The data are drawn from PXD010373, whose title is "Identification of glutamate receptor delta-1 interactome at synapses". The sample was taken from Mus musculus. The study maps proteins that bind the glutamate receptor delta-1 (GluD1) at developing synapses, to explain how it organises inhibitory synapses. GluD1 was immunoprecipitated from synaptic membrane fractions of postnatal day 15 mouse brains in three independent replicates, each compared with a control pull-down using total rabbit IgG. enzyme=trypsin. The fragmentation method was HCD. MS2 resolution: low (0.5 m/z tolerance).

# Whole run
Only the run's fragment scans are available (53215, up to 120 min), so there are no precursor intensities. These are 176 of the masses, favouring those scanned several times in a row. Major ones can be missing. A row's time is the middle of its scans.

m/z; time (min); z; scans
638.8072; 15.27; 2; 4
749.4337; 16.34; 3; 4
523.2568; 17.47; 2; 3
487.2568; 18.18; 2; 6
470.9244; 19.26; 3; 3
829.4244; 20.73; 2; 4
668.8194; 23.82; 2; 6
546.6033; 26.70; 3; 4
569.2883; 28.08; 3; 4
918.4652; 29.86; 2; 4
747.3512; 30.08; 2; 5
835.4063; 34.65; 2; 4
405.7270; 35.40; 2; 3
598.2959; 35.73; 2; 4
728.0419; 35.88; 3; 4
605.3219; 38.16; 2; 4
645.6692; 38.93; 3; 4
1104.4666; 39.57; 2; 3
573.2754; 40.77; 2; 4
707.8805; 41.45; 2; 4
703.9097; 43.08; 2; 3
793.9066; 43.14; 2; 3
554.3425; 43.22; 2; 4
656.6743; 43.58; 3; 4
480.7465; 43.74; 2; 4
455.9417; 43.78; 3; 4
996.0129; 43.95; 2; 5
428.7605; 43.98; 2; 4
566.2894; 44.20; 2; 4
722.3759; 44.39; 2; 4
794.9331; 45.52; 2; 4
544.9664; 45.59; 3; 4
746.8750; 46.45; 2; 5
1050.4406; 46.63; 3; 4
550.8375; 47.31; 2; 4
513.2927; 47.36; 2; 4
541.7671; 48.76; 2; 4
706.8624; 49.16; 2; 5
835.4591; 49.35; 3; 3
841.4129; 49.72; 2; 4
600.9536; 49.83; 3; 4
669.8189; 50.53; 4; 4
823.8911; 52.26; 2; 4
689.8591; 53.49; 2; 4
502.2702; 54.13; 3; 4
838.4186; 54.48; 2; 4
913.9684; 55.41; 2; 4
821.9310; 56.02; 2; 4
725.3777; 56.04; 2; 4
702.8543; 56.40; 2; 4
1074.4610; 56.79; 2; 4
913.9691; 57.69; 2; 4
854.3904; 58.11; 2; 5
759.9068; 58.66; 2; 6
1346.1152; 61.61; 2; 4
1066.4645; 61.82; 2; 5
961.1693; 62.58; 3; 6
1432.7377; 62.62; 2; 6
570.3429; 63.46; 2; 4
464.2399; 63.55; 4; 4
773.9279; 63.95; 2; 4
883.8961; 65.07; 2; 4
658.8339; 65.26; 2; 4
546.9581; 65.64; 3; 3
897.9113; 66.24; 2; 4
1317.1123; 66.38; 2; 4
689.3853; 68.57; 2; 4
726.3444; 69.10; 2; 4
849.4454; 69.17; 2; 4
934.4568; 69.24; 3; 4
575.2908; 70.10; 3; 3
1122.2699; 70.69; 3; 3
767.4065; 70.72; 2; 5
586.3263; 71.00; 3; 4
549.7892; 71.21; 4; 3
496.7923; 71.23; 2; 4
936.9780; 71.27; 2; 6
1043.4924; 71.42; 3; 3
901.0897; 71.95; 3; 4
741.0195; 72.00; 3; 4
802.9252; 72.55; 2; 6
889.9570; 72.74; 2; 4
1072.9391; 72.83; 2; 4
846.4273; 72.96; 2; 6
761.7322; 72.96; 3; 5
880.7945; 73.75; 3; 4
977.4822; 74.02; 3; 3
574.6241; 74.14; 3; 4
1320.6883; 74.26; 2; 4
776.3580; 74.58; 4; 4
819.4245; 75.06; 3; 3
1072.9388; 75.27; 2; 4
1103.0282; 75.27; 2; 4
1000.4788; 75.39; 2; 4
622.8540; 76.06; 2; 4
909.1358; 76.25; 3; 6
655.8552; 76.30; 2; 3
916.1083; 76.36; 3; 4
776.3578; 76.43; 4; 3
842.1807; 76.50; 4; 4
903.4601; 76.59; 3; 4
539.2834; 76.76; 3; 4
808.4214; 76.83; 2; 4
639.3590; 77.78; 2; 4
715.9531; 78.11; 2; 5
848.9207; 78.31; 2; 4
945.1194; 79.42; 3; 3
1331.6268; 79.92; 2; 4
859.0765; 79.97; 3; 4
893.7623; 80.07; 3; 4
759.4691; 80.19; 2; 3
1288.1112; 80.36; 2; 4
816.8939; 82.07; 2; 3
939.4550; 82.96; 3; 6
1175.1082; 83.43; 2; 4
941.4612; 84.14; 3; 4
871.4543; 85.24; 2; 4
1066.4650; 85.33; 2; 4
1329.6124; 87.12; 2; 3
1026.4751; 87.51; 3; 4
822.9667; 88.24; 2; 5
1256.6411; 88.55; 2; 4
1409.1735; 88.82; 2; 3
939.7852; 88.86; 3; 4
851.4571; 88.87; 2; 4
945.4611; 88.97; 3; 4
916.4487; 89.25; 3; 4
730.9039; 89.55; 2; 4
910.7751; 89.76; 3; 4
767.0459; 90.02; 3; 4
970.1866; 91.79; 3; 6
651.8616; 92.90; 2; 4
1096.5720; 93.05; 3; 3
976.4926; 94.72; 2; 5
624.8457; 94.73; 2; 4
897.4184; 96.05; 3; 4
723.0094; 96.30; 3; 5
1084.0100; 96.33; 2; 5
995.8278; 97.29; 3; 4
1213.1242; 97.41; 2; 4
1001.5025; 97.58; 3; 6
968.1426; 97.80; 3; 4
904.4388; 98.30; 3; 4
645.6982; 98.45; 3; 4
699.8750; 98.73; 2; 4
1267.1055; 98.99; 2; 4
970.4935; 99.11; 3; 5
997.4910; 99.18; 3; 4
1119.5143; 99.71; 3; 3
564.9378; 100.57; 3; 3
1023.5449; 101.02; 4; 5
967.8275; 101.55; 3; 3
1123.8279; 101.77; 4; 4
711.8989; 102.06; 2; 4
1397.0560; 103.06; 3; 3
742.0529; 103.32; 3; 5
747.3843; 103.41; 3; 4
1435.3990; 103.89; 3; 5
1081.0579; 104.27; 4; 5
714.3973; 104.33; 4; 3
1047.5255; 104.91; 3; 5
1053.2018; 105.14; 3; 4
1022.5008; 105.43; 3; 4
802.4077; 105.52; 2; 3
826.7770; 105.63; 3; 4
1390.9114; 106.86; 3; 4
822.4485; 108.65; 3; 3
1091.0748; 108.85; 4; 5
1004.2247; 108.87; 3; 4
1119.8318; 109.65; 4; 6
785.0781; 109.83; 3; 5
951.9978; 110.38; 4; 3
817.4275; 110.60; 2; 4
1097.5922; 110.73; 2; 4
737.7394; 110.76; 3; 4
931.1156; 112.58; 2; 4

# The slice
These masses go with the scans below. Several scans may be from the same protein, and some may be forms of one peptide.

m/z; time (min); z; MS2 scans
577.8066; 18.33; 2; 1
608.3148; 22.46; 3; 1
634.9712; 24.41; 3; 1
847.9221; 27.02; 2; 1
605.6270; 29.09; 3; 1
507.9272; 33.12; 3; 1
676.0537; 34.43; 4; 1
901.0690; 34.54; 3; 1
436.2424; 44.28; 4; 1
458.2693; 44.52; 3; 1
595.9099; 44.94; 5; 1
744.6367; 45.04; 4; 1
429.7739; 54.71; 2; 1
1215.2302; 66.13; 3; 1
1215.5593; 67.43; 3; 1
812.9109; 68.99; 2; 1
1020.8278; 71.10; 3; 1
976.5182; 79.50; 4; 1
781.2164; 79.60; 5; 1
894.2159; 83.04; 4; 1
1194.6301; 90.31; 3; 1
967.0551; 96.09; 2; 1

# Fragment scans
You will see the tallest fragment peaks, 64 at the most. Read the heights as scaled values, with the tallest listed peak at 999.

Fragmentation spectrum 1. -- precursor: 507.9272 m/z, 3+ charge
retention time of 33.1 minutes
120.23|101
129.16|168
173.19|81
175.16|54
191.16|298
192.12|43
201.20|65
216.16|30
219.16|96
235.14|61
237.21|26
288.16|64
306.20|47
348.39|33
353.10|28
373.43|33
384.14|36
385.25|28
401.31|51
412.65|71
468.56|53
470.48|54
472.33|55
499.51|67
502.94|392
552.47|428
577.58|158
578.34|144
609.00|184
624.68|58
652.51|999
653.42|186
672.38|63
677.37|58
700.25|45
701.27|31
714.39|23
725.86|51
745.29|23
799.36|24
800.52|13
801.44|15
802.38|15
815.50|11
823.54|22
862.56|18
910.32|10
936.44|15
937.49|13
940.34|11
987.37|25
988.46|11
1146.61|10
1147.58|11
Assignments: 652.51 (y11++) | 552.47 (y9++) | 502.94 (y8++) | 191.16 (a2) | 609.00 (y10++) | 120.23 (imm. F) | 219.16 (b2) | 201.20 (b2-H2O) | 175.16 (y1) | 725.86 (y12++) | 306.20 (b3) | 700.25 (y5-NH3)
Putative peptide: AFSLVGETQERER
Estimated probability: 95%
From: PH and SEC7 domain-containing protein 3 (Psd3, Q2PFD7)

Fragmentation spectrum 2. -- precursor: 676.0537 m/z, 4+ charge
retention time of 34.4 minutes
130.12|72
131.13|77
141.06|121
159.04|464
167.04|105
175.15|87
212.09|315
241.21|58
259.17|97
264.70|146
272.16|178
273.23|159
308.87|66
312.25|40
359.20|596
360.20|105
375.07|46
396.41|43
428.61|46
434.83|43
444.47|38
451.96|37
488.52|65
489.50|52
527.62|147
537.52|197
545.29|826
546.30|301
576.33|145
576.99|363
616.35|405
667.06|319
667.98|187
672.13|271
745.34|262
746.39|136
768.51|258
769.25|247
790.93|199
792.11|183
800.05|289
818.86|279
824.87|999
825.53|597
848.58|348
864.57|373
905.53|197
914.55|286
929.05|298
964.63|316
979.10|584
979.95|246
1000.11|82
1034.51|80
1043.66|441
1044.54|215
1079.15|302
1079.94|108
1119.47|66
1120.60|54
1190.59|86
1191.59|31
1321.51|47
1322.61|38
Assignments: 824.87 (y23+++) | 545.29 (y4) | 359.20 (y3) | 979.10 (b20++) | 1043.66 (b21++) | 616.35 (y5) | 848.58 (y24+++) | 212.09 (b3-H2O) | 1079.15 (b22++) | 546.30 (y4 isotope) | 914.55 (b19++) | 745.34 (y6) | 905.53 (b19-H2O++) | 272.16 (y2) | 746.39 (y6 isotope) | 141.06 (b2-H2O) | 360.20 (y3 isotope) | 175.15 (y1) | 1190.59 (y11) | 1034.51 (b21-H2O++) | 131.13 (a2) | 1119.47 (y10) | 308.87 (y5++) | 1120.60 (y10 isotope) | 1321.51 (y12) | 1322.61 (y12 isotope) | 1191.59 (y11 isotope)
Putative peptide: ASAPGSSQNKDEAHMASSAEEAWSPR
Estimated probability: 99%
From: Erythrocyte membrane protein band 4.1 like 1 (Epb41l1, E9PV14)

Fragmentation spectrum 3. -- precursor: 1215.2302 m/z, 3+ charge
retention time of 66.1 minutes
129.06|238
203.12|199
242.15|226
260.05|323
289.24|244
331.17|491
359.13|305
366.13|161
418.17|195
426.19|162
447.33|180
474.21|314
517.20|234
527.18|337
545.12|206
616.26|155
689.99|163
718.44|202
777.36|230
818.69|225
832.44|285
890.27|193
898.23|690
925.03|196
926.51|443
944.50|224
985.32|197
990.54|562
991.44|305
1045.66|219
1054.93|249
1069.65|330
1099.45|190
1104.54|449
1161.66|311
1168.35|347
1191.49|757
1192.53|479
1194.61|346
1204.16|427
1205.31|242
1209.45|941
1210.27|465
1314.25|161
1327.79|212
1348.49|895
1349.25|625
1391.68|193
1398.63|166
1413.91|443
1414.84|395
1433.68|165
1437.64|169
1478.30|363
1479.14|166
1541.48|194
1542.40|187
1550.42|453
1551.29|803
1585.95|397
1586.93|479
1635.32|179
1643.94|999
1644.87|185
Assignments: 1209.45 (p-H2O+++) | 1348.49 (y26++) | 1191.49 (y12) | 990.54 (y10) | 1192.53 (y12 isotope) | 1550.42 (y30++) | 1104.54 (y11) | 926.51 (y18++) | 1413.91 (y27++) | 1585.95 (y31++) | 1478.30 (y28++) | 1168.35 (y22++) | 1194.61 (b13) | 527.18 (b6-H2O) | 260.05 (b3) | 474.21 (b5) | 1161.66 (b23-H2O++) | 991.44 (y10 isotope) | 359.13 (b4) | 832.44 (y8) | 1054.93 (y20++) | 289.24 (y3) | 129.06 (y1-H2O) | 517.20 (y5) | 242.15 (b3-H2O) | 1327.79 (b26++) | 545.12 (b6) | 718.44 (y7) | 203.12 (b2) | 418.17 (y4) | 1541.48 (y30-H2O++) | 1391.68 (y14)
Putative peptide: TTGVDAGSEMGSTDILEKETTESLSNGTNSNVEAAK
Estimated probability: 99%
From: PH and SEC7 domain-containing protein 3 (Psd3, Q2PFD7)

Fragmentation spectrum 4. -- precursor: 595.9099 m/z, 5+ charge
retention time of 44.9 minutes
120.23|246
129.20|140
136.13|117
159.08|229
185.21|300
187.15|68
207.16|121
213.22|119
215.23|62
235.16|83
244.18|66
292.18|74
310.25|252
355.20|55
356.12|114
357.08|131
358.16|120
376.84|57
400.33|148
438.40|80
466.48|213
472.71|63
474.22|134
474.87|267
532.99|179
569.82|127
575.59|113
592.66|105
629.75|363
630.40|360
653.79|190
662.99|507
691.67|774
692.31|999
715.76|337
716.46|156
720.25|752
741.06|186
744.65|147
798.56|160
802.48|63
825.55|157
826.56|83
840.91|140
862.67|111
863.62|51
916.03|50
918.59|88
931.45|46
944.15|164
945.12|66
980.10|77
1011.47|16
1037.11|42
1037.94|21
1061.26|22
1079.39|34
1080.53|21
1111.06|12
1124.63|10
Assignments: 691.67 (y12++ or y18+++) | 662.99 (y17+++) | 629.75 (y16+++) | 185.21 (a2) | 310.25 (b3-H2O) | 120.23 (imm. F) | 532.99 (y14+++) | 944.15 (y16++) | 798.56 (y14++) | 400.33 (y3) | 840.91 (y22+++) | 213.22 (b2) | 136.13 (imm. Y) | 575.59 (y15+++) | 862.67 (y15++) | 592.66 (p-H2O^5) | 438.40 (b4-H2O) | 802.48 (y21+++) | 376.84 (y6++) | 1037.11 (y18++) | 1011.47 (y9) | 1124.63 (y10)
Putative peptide: VLDKDANFSVYQVDKELSTASHKPQR
Estimated probability: 99%
From: PH and SEC7 domain-containing protein 3 (Psd3, Q2PFD7)

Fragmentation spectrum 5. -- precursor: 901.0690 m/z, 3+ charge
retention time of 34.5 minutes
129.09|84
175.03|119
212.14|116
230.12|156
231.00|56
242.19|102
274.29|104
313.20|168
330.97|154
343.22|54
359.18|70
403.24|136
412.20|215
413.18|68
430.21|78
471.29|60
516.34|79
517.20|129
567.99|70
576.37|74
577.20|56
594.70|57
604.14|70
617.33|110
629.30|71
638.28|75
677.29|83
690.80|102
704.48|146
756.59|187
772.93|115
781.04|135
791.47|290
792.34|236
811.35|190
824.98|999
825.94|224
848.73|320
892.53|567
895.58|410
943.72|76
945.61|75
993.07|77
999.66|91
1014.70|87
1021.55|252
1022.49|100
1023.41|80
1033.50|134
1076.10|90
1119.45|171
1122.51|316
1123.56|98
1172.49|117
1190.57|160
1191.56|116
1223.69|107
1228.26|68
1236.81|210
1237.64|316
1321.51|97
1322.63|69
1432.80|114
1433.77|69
The same neutral mass as scan 2, at another charge and at about the same time. The peaks in common include scan 2's y1, y3, y10, y11, y12, y23+++ and y24+++.
Assignments: 824.98 (y23+++) | 848.73 (y24+++) | 1236.81 (y23++) | 756.59 (b15++ or y14-H2O++) | 1119.45 (y10) | 1190.57 (y11) | 230.12 (b3) | 175.03 (y1) | 212.14 (b3-H2O) | 1191.56 (y11 isotope) | 690.80 (b14++) | 1321.51 (y12) | 999.66 (y18-H2O++) | 945.61 (y8) | 359.18 (y3) | 1322.63 (y12 isotope) | 471.29 (b6)
Putative peptide: ASAPGSSQNKDEAHMASSAEEAWSPR
Estimated probability: 90%
From: Erythrocyte membrane protein band 4.1 like 1 (Epb41l1, E9PV14)

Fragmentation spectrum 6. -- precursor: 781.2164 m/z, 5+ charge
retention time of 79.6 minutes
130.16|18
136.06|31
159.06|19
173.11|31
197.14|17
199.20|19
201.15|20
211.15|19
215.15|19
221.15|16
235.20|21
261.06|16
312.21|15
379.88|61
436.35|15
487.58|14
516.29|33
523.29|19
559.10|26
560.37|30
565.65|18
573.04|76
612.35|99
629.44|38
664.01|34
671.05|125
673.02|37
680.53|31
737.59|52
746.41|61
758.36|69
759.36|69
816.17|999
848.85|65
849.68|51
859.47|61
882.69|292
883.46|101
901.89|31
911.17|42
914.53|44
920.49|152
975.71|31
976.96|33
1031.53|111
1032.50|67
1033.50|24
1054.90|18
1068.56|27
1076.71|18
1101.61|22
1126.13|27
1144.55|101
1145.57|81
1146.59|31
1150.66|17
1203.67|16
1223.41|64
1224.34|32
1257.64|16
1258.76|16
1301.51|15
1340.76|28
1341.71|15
Assignments: 816.17 (y23+++) | 882.69 (y25+++) | 920.49 (y26+++) | 671.05 (b18+++ or b12-H2O++) | 1031.53 (b9) | 1144.55 (b10) | 1145.57 (b10 isotope) | 573.04 (b10++) | 1032.50 (b9 isotope) | 1223.41 (y23++) | 859.47 (y8) | 629.44 (b11++) | 516.29 (b9++) | 136.06 (imm. Y) | 560.37 (y5) | 1340.76 (b12-H2O) | 1126.13 (b20-H2O++) | 1101.61 (y10) | 235.20 (a2) | 1257.64 (b11) | 1258.76 (b11 isotope) | 1341.71 (b12-H2O isotope)
Putative peptide: VYTRPEDLGLLTVPATQREESGSSLTEILADGRLSK
Estimated probability: 90%
From: Erythrocyte membrane protein band 4.1 like 1 (Epb41l1, E9PV14)

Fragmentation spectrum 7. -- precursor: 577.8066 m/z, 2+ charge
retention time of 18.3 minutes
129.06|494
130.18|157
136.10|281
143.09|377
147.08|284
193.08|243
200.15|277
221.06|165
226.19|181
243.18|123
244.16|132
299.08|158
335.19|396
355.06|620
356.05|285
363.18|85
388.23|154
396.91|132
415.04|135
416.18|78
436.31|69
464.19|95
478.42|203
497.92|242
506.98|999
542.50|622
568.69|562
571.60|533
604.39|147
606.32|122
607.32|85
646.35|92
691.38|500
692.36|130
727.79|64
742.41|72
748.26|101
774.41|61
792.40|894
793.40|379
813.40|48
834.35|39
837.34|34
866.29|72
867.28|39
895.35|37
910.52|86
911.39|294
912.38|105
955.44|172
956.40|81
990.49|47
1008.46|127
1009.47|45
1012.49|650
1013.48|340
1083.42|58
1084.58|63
Assignments: 506.98 (y9++) | 792.40 (y7) | 1012.49 (y9) | 542.50 (y10++) | 568.69 (p-H2O++) | 691.38 (y6) | 129.06 (y1-H2O) | 335.19 (a4) | 793.40 (y7 isotope) | 143.09 (b2) | 1013.48 (y9 isotope) | 147.08 (y1) | 136.10 (imm. Y) | 200.15 (b3) | 497.92 (y9-H2O++) | 478.42 (y8++) | 955.44 (y8) | 388.23 (y3) | 604.39 (y5) | 396.91 (y7++) | 692.36 (y6 isotope) | 1008.46 (b10) | 243.18 (y2-NH3) | 464.19 (b5) | 363.18 (b4) | 956.40 (y8 isotope) | 436.31 (a5) | 774.41 (y7-H2O) | 1083.42 (y10) | 990.49 (b10-H2O) | 1009.47 (b10 isotope) | 895.35 (b9)
Putative peptide: AAGYTSTDKLK
Estimated probability: 99%
From: Erythrocyte membrane protein band 4.1 like 1 (Epb41l1, E9PV14)

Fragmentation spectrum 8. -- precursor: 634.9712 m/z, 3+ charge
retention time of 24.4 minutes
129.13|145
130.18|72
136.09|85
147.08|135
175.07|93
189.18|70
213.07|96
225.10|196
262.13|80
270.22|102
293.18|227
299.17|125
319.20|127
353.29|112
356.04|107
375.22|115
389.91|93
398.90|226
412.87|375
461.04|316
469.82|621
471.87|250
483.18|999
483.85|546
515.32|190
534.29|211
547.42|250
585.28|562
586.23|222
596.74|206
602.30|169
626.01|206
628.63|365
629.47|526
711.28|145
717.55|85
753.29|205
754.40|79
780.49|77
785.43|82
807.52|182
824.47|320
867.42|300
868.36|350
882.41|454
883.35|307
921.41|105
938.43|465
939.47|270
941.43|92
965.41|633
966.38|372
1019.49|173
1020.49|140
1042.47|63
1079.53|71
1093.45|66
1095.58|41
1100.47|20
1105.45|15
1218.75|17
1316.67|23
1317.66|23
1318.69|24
Assignments: 483.18 (y9++) | 965.41 (y9) | 469.82 (b9++) | 938.43 (b9) | 412.87 (b8++) | 966.38 (y9 isotope) | 868.36 (y8) | 824.47 (b8) | 939.47 (b9 isotope) | 596.74 (y11++) | 753.29 (y7) | 515.32 (y5) | 807.52 (b8-NH3) | 129.13 (y1-H2O) | 711.28 (b7) | 147.08 (y1) | 319.20 (y3) | 353.29 (b3) | 356.04 (b7++) | 754.40 (y7 isotope) | 1079.53 (y10)
Putative peptide: KSHSSPSLNPDAS[Phospho]PVTAK
Estimated probability: 75%
From: PH and SEC7 domain-containing protein 3 (Psd3, Q2PFD7), if the peptide is right

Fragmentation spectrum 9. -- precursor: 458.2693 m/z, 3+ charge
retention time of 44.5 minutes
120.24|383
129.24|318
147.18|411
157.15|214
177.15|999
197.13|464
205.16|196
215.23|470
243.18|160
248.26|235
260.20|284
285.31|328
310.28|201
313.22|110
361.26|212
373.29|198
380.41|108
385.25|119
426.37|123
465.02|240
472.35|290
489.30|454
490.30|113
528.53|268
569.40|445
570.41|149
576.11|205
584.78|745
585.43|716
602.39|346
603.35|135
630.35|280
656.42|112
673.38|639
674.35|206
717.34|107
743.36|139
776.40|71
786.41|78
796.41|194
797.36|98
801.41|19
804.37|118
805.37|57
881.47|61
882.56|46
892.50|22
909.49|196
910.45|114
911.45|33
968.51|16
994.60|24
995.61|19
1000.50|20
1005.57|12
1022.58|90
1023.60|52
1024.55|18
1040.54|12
Assignments: 177.15 (a2) | 584.78 (y10++) | 569.40 (y5) | 147.18 (y1) | 120.24 (imm. F) | 285.31 (y5++) | 472.35 (y4) | 260.20 (y2) | 528.53 (y9++) | 373.29 (y3) | 205.16 (b2) | 243.18 (y2-NH3) | 570.41 (y5 isotope) | 804.37 (b7) | 656.42 (y6) | 717.34 (b6) | 786.41 (b7-H2O) | 776.40 (a7) | 881.47 (y8-H2O) | 805.37 (b7 isotope) | 1000.50 (b9)
Putative peptide: GFIRDQSPVILK
Estimated probability: 99%
From: Erythrocyte membrane protein band 4.1 like 1 (Epb41l1, E9PV14)

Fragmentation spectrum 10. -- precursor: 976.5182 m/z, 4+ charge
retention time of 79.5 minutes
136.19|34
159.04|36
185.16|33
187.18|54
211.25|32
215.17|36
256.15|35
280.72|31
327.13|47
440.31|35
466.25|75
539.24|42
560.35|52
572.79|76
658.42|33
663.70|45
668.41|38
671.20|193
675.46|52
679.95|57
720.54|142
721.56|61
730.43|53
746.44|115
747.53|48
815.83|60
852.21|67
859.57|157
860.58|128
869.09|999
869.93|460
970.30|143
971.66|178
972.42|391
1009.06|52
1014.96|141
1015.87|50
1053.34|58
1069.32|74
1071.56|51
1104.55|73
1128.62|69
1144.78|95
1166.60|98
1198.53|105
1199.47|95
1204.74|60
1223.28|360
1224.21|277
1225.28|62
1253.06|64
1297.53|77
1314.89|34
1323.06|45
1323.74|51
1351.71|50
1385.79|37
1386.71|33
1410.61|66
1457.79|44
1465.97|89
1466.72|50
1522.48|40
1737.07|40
Assignments: 1223.28 (y23++) | 671.20 (b18+++ or b12-H2O++) | 859.57 (y8) | 1014.96 (y29+++) | 746.44 (y7 or b6) | 1198.53 (b22-H2O++ or b22-NH3++) | 1144.78 (b10) | 1465.97 (b27++) | 572.79 (b10++) | 679.95 (b12++) | 560.35 (y5) | 675.46 (y6) | 1457.79 (b13) | 1522.48 (b28++) | 1385.79 (y13-NH3) | 136.19 (imm. Y) | 1386.71 (y13-NH3 isotope) | 280.72 (y5++)
Putative peptide: VYTRPEDLGLLTVPATQREESGSSLTEILADGRLSK at M+1
Estimated probability: 90%
From: Erythrocyte membrane protein band 4.1 like 1 (Epb41l1, E9PV14)

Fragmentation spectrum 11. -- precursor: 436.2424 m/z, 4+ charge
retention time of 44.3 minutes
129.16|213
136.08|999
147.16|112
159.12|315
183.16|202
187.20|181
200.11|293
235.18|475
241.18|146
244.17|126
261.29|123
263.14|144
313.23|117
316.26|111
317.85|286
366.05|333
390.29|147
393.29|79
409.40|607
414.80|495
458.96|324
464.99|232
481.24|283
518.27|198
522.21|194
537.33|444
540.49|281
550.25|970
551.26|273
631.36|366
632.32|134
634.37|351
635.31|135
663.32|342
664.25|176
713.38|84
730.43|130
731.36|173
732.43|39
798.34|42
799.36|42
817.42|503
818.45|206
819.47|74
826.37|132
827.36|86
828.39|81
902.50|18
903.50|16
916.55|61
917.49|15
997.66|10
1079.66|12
Assignments: 136.08 (imm. Y) | 550.25 (b4) | 409.40 (y8++) | 817.42 (y8) | 631.36 (y6) | 663.32 (b5) | 366.05 (y7++) | 458.96 (y9++) | 540.49 (y10++) | 551.26 (b4 isotope) | 129.16 (y1-H2O) | 818.45 (y8 isotope) | 518.27 (y5) | 522.21 (a4) | 664.25 (b5 isotope) | 390.29 (y4) | 241.18 (b2-NH3) | 632.32 (y6 isotope) | 826.37 (b6) | 730.43 (y7) | 244.17 (y7+++ or y3-NH3) | 147.16 (y1) | 316.26 (y6++) | 827.36 (b6 isotope) | 713.38 (y7-NH3) | 393.29 (a3) | 916.55 (y9) | 799.36 (y8-H2O) | 917.49 (y9 isotope) | 1079.66 (y10)
Putative peptide: TRYEIYVSVLKEGGK
Estimated probability: 99%
From: PH and SEC7 domain-containing protein 3 (Psd3, Q2PFD7)

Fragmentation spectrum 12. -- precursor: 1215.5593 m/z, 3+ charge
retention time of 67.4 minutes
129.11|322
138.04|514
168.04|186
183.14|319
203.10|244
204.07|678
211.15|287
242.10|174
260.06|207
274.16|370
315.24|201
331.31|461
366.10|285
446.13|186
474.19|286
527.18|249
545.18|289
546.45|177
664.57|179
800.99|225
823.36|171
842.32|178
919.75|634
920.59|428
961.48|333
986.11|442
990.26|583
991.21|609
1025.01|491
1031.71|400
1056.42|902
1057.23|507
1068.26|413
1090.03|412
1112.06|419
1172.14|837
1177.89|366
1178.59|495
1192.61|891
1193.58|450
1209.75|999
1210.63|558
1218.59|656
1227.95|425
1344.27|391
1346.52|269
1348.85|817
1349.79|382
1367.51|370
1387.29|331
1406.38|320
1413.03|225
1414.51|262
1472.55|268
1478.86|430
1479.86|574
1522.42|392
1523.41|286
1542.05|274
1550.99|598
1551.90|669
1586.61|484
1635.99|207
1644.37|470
Compared with scan 3, the neutral mass is about 0.99 Da heavier. Shared peaks include that scan's b2, b3, b5, b6, y10 and y26++.
Assignments: 1209.75 (p-H2O+++) | 1192.61 (y12) | 1348.85 (y26++) | 991.21 (y19++) | 1550.99 (y30++) | 990.26 (y10) | 1586.61 (y31++) | 1193.58 (y12 isotope) | 1478.86 (y28++) | 1112.06 (y21++) | 1522.42 (y29++) | 961.48 (b19++) | 129.11 (y1-H2O) | 545.18 (b6) | 474.19 (b5) | 1542.05 (y30-H2O++ or y30-NH3++) | 1414.51 (y27++) | 527.18 (b6-H2O) | 203.10 (b2) | 260.06 (b3) | 446.13 (a5) | 242.10 (b3-H2O)
Putative peptide: TTGVDAGSEMGSTDILEKETTESLSN[Deamidated]GTNSNVEAAK
Estimated probability: 80%
Competing matches: TTGVDAGSEMGSTDILEKETTESLSNGTNSN[Deamidated]VEAAK (5%)
The fragments leave the site open.
From: PH and SEC7 domain-containing protein 3 (Psd3, Q2PFD7)

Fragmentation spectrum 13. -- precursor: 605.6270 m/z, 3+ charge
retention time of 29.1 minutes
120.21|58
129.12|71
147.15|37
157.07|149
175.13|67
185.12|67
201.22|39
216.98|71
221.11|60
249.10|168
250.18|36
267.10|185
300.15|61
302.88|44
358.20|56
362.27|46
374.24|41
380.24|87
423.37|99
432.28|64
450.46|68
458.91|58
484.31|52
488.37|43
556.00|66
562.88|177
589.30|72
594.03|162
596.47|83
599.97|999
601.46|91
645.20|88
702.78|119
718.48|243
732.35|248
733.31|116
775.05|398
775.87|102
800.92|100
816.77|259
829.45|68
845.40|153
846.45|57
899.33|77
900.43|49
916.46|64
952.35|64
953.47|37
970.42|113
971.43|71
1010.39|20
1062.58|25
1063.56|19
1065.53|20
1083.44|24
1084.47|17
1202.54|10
Assignments: 599.97 (p-H2O+++) | 775.05 (y13++) | 732.35 (y6) | 718.48 (y12++) | 267.10 (b2) | 562.88 (y14+++) | 249.10 (b2-H2O) | 845.40 (y7) | 157.07 (y1-H2O) | 733.31 (y6 isotope) | 970.42 (b8) | 423.37 (y7++) | 380.24 (b3) | 899.33 (b7) | 589.30 (y10++) | 971.43 (b8 isotope) | 175.13 (y1) | 916.46 (y8) | 952.35 (b8-H2O) | 432.28 (y3) | 458.91 (y8++) | 120.21 (imm. F) | 846.45 (y7 isotope) | 900.43 (b7 isotope) | 362.27 (b3-H2O) | 302.88 (y5++) | 953.47 (b8-H2O isotope) | 1083.44 (b9) | 1065.53 (b9-H2O) | 1063.56 (y9) | 1084.47 (b9 isotope)
Putative peptide: EHLEENFAIQGDKER
Estimated probability: 99%
From: PH and SEC7 domain-containing protein 3 (Psd3, Q2PFD7)

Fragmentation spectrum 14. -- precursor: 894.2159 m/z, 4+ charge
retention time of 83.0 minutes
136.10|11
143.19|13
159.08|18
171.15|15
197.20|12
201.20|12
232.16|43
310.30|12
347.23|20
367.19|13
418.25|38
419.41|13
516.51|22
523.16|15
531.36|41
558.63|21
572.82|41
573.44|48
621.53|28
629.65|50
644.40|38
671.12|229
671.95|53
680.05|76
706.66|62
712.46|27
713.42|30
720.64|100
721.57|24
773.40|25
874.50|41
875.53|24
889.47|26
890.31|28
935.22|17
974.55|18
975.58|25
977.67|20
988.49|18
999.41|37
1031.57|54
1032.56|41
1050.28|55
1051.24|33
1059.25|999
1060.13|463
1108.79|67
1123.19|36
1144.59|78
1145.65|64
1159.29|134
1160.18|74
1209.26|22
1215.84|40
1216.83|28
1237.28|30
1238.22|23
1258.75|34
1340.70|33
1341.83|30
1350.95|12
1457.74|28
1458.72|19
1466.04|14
Compared with scan 6, the neutral mass is about 328.21 Da lighter. Recurring here: that scan's b9, b9++ and b10++. Moved by the same mass, divided by the ion's charge: that scan's y5 to 232.16 (y2 here), y8 to 531.36 (y5 here), y10 to 773.40 (y7 here), y23++ to 1059.25 (y20++ here).
Assignments: 1059.25 (y20++) | 671.12 (b18+++ or b12-H2O++) | 1159.29 (y22++ or y32+++) | 720.64 (b13-H2O++) | 680.05 (b12++) | 1108.79 (y21++) | 1031.57 (b9) | 232.16 (y2) | 572.82 (b10++) | 1032.56 (b9 isotope) | 874.50 (y8) | 531.36 (y5) | 1215.84 (y23++) | 644.40 (y6) | 418.25 (y4) | 1340.70 (b12-H2O) | 1341.83 (b12-H2O isotope) | 1457.74 (b13) | 773.40 (y7) | 875.53 (y8 isotope) | 516.51 (b9++) | 347.23 (y3) | 1458.72 (b13 isotope) | 974.55 (b8) | 419.41 (y4 isotope) | 136.10 (imm. Y)
Putative peptide: VYTRPEDLGLLTVPATQREESGSSLTEILADGR
Estimated probability: 90%
From: Erythrocyte membrane protein band 4.1 like 1 (Epb41l1, E9PV14)

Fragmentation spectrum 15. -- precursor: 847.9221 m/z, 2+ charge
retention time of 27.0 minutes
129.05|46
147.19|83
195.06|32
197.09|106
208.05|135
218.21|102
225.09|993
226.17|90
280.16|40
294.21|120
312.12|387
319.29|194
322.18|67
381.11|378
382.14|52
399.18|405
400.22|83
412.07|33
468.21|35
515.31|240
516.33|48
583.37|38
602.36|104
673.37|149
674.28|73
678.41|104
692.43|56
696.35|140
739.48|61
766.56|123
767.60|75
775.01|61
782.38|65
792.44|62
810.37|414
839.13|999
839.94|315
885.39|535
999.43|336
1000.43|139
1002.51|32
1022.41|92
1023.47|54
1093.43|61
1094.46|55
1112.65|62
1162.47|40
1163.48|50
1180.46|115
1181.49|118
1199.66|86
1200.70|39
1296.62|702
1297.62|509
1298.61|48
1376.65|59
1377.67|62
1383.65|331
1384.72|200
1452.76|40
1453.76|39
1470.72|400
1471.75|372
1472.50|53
Assignments: 839.13 (p-H2O++) | 225.09 (b2) | 1296.62 (y13) | 885.39 (y9) | 1297.62 (y13 isotope) | 810.37 (b8) | 399.18 (b4) | 1470.72 (y15) | 312.12 (b3) | 381.11 (b4-H2O) | 1471.75 (y15 isotope) | 999.43 (y10) | 1383.65 (y14) | 515.31 (y5) | 1384.72 (y14 isotope) | 319.29 (y3) | 673.37 (y7) | 696.35 (b7) | 1000.43 (y10 isotope) | 208.05 (b2-NH3) | 294.21 (b3-H2O) | 1180.46 (b12) | 197.09 (a2) | 602.36 (y6) | 678.41 (b7-H2O) | 218.21 (y2) | 1022.41 (b10) | 1199.66 (y12) | 147.19 (y1) | 674.28 (y7 isotope) | 782.38 (a8) | 1112.65 (y11) | 792.44 (b8-H2O) | 1377.67 (b14 isotope) | 739.48 (b15++) | 1093.43 (b11) | 775.01 (b16++) | 1376.65 (b14) | 692.43 (y14++) | 1023.47 (b10 isotope) | 1163.48 (b12-NH3) | 516.33 (y5 isotope) | 129.05 (y1-H2O) | 1452.76 (y15-H2O) | 1162.47 (b12-H2O) | 1200.70 (y12 isotope) | 583.37 (b6) | 468.21 (a5)
Putative peptide: SHSSPSLNPDASPVTAK
Estimated probability: 99%
From: PH and SEC7 domain-containing protein 3 (Psd3, Q2PFD7)

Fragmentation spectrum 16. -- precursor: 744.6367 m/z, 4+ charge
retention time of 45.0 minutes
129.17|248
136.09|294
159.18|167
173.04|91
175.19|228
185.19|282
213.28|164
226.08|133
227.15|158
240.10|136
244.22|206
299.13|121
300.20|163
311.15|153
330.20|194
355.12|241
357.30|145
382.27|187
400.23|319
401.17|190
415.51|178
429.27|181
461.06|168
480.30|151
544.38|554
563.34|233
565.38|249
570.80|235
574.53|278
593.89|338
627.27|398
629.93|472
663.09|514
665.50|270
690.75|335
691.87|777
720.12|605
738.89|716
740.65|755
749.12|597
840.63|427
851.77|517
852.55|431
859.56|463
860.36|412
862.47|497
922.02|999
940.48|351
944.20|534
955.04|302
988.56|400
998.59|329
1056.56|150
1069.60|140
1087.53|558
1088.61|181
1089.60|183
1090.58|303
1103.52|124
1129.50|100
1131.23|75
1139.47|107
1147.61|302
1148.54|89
The same neutral mass as scan 4, in a different charge state and at about the same time. The peaks in common include scan 4's b2, y3, y16++ and y16+++.
Assignments: 922.02 (y24+++) | 691.87 (y18+++ or y12++) | 749.12 (y13++) | 944.20 (y16++) | 629.93 (y16+++) | 859.56 (b23+++) | 627.27 (b11++ or y11++) | 690.75 (b12++) | 400.23 (y3) | 136.09 (imm. Y) | 185.19 (a2) | 665.50 (y5) | 175.19 (y1) | 382.27 (y3-H2O) | 1089.60 (b10) | 213.28 (b2) | 300.20 (a3) | 1103.52 (b20-H2O++)
Putative peptide: VLDKDANFSVYQVDKELSTASHKPQR
Estimated probability: 90%
From: PH and SEC7 domain-containing protein 3 (Psd3, Q2PFD7)

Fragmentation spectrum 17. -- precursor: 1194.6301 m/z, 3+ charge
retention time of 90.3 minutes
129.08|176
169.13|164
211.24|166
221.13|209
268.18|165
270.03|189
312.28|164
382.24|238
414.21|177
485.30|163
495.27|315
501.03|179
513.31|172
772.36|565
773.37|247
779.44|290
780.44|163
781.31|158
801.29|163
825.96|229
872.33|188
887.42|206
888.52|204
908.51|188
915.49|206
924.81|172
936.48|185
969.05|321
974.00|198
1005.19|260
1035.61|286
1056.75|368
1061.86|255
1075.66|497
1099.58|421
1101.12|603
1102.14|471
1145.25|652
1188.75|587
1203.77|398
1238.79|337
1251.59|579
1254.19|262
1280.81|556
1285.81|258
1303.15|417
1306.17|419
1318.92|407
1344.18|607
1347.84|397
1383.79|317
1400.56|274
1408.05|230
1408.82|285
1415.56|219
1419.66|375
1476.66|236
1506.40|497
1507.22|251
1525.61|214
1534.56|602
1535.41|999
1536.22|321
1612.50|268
Assignments: 1344.18 (y26++) | 1101.12 (y21++) | 1534.56 (y30++) | 772.36 (y7) | 1075.66 (y32+++) | 1347.84 (y12) | 495.27 (b6-H2O) | 1612.50 (y32++) | 773.37 (y7 isotope) | 1476.66 (b16) | 1408.05 (y27++) | 887.42 (y8) | 974.00 (y18++) | 501.03 (y9++) | 414.21 (b5) | 513.31 (b6) | 268.18 (b3-H2O) | 485.30 (a6) | 801.29 (y23+++)
Putative peptide: LTAAGVGPVQGEVLSPASDKGGLQSFLLDPAQTEAR at M+2
Estimated probability: 55%
Competing matches: LTAAGVGPVQGEVLSPASDKGGLQ[Deamidated]SFLLDPAQTEAR at M+1 (30%)
The extra dalton could be deamidation or an isotope peak.
From: Erythrocyte membrane protein band 4.1 like 1 (Epb41l1, E9PV14)

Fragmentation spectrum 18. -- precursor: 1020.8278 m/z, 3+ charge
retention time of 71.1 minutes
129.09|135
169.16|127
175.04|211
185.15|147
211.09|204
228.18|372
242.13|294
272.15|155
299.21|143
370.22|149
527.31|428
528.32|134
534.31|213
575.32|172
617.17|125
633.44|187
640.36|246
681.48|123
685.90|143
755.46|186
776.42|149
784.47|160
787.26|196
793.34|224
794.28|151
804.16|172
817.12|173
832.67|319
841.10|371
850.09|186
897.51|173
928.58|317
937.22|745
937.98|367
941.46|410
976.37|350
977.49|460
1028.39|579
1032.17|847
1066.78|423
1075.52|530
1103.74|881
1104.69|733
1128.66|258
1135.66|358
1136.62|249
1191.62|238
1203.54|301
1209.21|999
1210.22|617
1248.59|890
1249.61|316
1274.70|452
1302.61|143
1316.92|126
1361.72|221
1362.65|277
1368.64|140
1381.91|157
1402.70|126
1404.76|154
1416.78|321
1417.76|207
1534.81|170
Assignments: 1248.59 (y12) | 1028.39 (y10) | 527.31 (y5) | 941.46 (y9) | 228.18 (b2) | 841.10 (b16-H2O++) | 1416.78 (y27++) | 1249.61 (y12 isotope) | 1128.66 (y22++) | 640.36 (y6) | 1191.62 (y11) | 793.34 (b15++) | 1361.72 (y13) | 175.04 (y1) | 211.09 (b2-NH3) | 787.26 (b7-NH3) | 850.09 (b16++) | 755.46 (y7) | 897.51 (b17-H2O++) | 784.47 (b15-H2O++) | 272.15 (y2) | 299.21 (b3) | 528.32 (y5 isotope) | 1316.92 (y25++) | 681.48 (y13++)
Putative peptide: VQAENDFGKGPEPDTIIGYSGEDLPSAPR at M+1
Estimated probability: 90%

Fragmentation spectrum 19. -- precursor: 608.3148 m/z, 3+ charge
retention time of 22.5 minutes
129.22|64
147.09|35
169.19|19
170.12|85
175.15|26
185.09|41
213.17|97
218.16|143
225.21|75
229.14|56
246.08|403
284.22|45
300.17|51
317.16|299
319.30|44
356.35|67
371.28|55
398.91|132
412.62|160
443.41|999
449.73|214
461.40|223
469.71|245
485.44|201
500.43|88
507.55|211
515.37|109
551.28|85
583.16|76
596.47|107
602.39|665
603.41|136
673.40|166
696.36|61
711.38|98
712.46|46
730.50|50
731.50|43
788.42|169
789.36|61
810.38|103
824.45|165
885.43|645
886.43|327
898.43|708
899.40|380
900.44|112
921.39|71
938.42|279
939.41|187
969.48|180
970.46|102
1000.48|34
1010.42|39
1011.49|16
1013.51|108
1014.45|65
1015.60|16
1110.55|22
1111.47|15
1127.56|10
Compared with scan 15, the neutral mass is about 128.09 Da heavier. Recurring here: that scan's y1, y2, y3, y5, y6, y7 and y9. Shifted by that mass: scan 15's b6 to 711.38 (b7 here), b7 to 824.45 (b8 here), b8 to 938.42 (b9 here).
Assignments: 443.41 (y9++) | 602.39 (y6) | 885.43 (y9) | 886.43 (y9 isotope) | 938.42 (b9) | 469.71 (b9++) | 939.41 (b9 isotope) | 788.42 (y8) | 673.40 (y7) | 824.45 (b8) | 412.62 (b8++) | 218.16 (y2) | 603.41 (y6 isotope) | 515.37 (y5) | 711.38 (b7) | 500.43 (y10++) | 921.39 (b9-NH3) | 356.35 (b7++) | 789.36 (y8 isotope) | 712.46 (b7 isotope) | 319.30 (y3) | 147.09 (y1)
Putative peptide: KSHSSPSLNPDASPVTAK
Estimated probability: 99%
From: PH and SEC7 domain-containing protein 3 (Psd3, Q2PFD7)

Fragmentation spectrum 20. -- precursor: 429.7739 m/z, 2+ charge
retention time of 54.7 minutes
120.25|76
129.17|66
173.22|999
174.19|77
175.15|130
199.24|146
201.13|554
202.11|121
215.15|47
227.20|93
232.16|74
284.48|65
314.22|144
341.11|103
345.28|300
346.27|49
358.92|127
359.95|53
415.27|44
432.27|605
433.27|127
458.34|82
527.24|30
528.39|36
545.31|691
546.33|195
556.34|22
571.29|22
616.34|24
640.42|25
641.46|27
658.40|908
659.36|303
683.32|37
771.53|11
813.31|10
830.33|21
Assignments: 173.22 (a2) | 658.40 (y6) | 545.31 (y5) | 432.27 (y4) | 201.13 (b2) | 659.36 (y6 isotope) | 345.28 (y3) | 546.33 (y5 isotope) | 314.22 (b3) | 175.15 (y1) | 433.27 (y4 isotope) | 415.27 (y4-NH3) | 528.39 (y5-NH3) | 527.24 (y5-H2O) | 641.46 (y6-NH3) | 640.42 (y6-H2O) | 571.29 (b6) | 771.53 (y7)
Putative peptide: SLLLSGLR
Estimated probability: 99%
From: Junctophilin-4 (Jph4, Q80WT0)

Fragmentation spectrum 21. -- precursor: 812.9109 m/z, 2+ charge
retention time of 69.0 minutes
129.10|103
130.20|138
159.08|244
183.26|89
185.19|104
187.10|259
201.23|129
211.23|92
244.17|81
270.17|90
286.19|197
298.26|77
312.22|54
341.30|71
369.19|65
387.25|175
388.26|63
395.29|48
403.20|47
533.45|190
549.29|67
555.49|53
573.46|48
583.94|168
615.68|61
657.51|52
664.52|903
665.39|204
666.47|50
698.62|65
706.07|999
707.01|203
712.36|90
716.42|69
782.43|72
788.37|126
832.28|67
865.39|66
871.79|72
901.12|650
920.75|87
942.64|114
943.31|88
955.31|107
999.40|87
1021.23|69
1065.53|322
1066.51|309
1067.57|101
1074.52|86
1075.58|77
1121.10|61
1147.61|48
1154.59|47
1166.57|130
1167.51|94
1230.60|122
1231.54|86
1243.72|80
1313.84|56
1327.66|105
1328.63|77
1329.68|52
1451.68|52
Assignments: 664.52 (y13++) | 159.08 (imm. W) | 130.20 (y1-NH3) | 1230.60 (y12) | 1327.66 (y13) | 185.19 (b2) | 129.10 (y1-H2O) | 270.17 (a3) | 1231.54 (y12 isotope) | 244.17 (y2) | 1328.63 (y13 isotope) | 298.26 (b3) | 549.29 (b6) | 395.29 (b4)
Putative peptide: SPLPPGGNWGPFSSPK
Estimated probability: 40%
From: Junctophilin-4 (Jph4, Q80WT0), if the peptide is right

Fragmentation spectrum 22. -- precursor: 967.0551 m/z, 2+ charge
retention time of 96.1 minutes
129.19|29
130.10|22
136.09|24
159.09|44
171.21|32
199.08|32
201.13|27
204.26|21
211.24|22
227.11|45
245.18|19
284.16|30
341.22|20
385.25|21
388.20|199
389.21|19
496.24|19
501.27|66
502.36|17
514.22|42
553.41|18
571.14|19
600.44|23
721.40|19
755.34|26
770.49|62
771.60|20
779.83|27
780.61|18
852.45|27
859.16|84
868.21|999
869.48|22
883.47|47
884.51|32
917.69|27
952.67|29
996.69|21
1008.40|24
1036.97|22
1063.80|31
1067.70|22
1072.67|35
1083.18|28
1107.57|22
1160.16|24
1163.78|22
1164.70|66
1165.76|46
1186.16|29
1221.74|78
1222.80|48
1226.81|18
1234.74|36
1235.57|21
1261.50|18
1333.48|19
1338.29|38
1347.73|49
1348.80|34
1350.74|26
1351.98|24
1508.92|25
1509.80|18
Assignments: 868.21 (y18++) | 388.20 (y4) | 859.16 (y18-H2O++) | 1221.74 (y13) | 1164.70 (y12) | 501.27 (y5) | 770.49 (y8) | 1222.80 (y13 isotope) | 883.47 (y9) | 1165.76 (y12 isotope) | 199.08 (b2) | 884.51 (y9 isotope) | 171.21 (a2) | 917.69 (y19++) | 1350.74 (y14) | 1508.92 (y16) | 600.44 (y6) | 1067.70 (y11) | 996.69 (y10) | 771.60 (y8 isotope) | 389.21 (y4 isotope) | 1509.80 (y16 isotope) | 502.36 (y5 isotope)
Putative peptide: VVPEGTEGPALLGLVLPSGK
Estimated probability: 99%
From: Erythrocyte membrane protein band 4.1 like 1 (Epb41l1, E9PV14)

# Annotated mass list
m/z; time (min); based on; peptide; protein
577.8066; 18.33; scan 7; AAGYTSTDKLK; Epb41l1
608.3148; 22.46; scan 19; KSHSSPSLNPDASPVTAK; Psd3
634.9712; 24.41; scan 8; KSHSSPSLNPDAS[Phospho]PVTAK (uncertain); Psd3, if the peptide is right
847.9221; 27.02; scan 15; SHSSPSLNPDASPVTAK; Psd3
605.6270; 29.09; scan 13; EHLEENFAIQGDKER; Psd3
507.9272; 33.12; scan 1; AFSLVGETQERER; Psd3
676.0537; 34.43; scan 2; ASAPGSSQNKDEAHMASSAEEAWSPR; Epb41l1
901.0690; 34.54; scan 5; ASAPGSSQNKDEAHMASSAEEAWSPR; Epb41l1
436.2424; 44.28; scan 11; TRYEIYVSVLKEGGK; Psd3
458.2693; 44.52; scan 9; GFIRDQSPVILK; Epb41l1
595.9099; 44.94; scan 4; VLDKDANFSVYQVDKELSTASHKPQR; Psd3
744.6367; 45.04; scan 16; VLDKDANFSVYQVDKELSTASHKPQR; Psd3
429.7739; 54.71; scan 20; SLLLSGLR; Jph4
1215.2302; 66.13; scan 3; TTGVDAGSEMGSTDILEKETTESLSNGTNSNVEAAK; Psd3
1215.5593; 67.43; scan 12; TTGVDAGSEMGSTDILEKETTESLSN[Deamidated]GTNSNVEAAK (site uncertain); Psd3
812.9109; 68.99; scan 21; SPLPPGGNWGPFSSPK (only a guess); Jph4, if the peptide is right
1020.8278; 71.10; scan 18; VQAENDFGKGPEPDTIIGYSGEDLPSAPR at M+1; -
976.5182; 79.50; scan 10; VYTRPEDLGLLTVPATQREESGSSLTEILADGRLSK at M+1; Epb41l1
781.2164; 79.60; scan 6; VYTRPEDLGLLTVPATQREESGSSLTEILADGRLSK; Epb41l1
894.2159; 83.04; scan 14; VYTRPEDLGLLTVPATQREESGSSLTEILADGR; Epb41l1
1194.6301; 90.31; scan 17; LTAAGVGPVQGEVLSPASDKGGLQSFLLDPAQTEAR at M+2 (uncertain); Epb41l1
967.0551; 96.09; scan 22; VVPEGTEGPALLGLVLPSGK; Epb41l1

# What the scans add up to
- Scans 1, 3, 4, 11, 12, 13, 15, 16 and 19: 7 peptides of PH and SEC7 domain-containing protein 3 (Psd3, Q2PFD7). These scans cover residues 151-176, 385-399, 540-575, 631-643, 968-982 and 997-1014 of its 1037 residues. Scan 8 may belong here too.
- Scans 2, 5, 6, 7, 9, 10, 14, 17 and 22: 7 peptides of Erythrocyte membrane protein band 4.1 like 1 (Epb41l1, E9PV14). These scans cover residues 566-601, 659-669, 699-734, 804-829, 1004-1015 and 1045-1064 of its 1556 residues.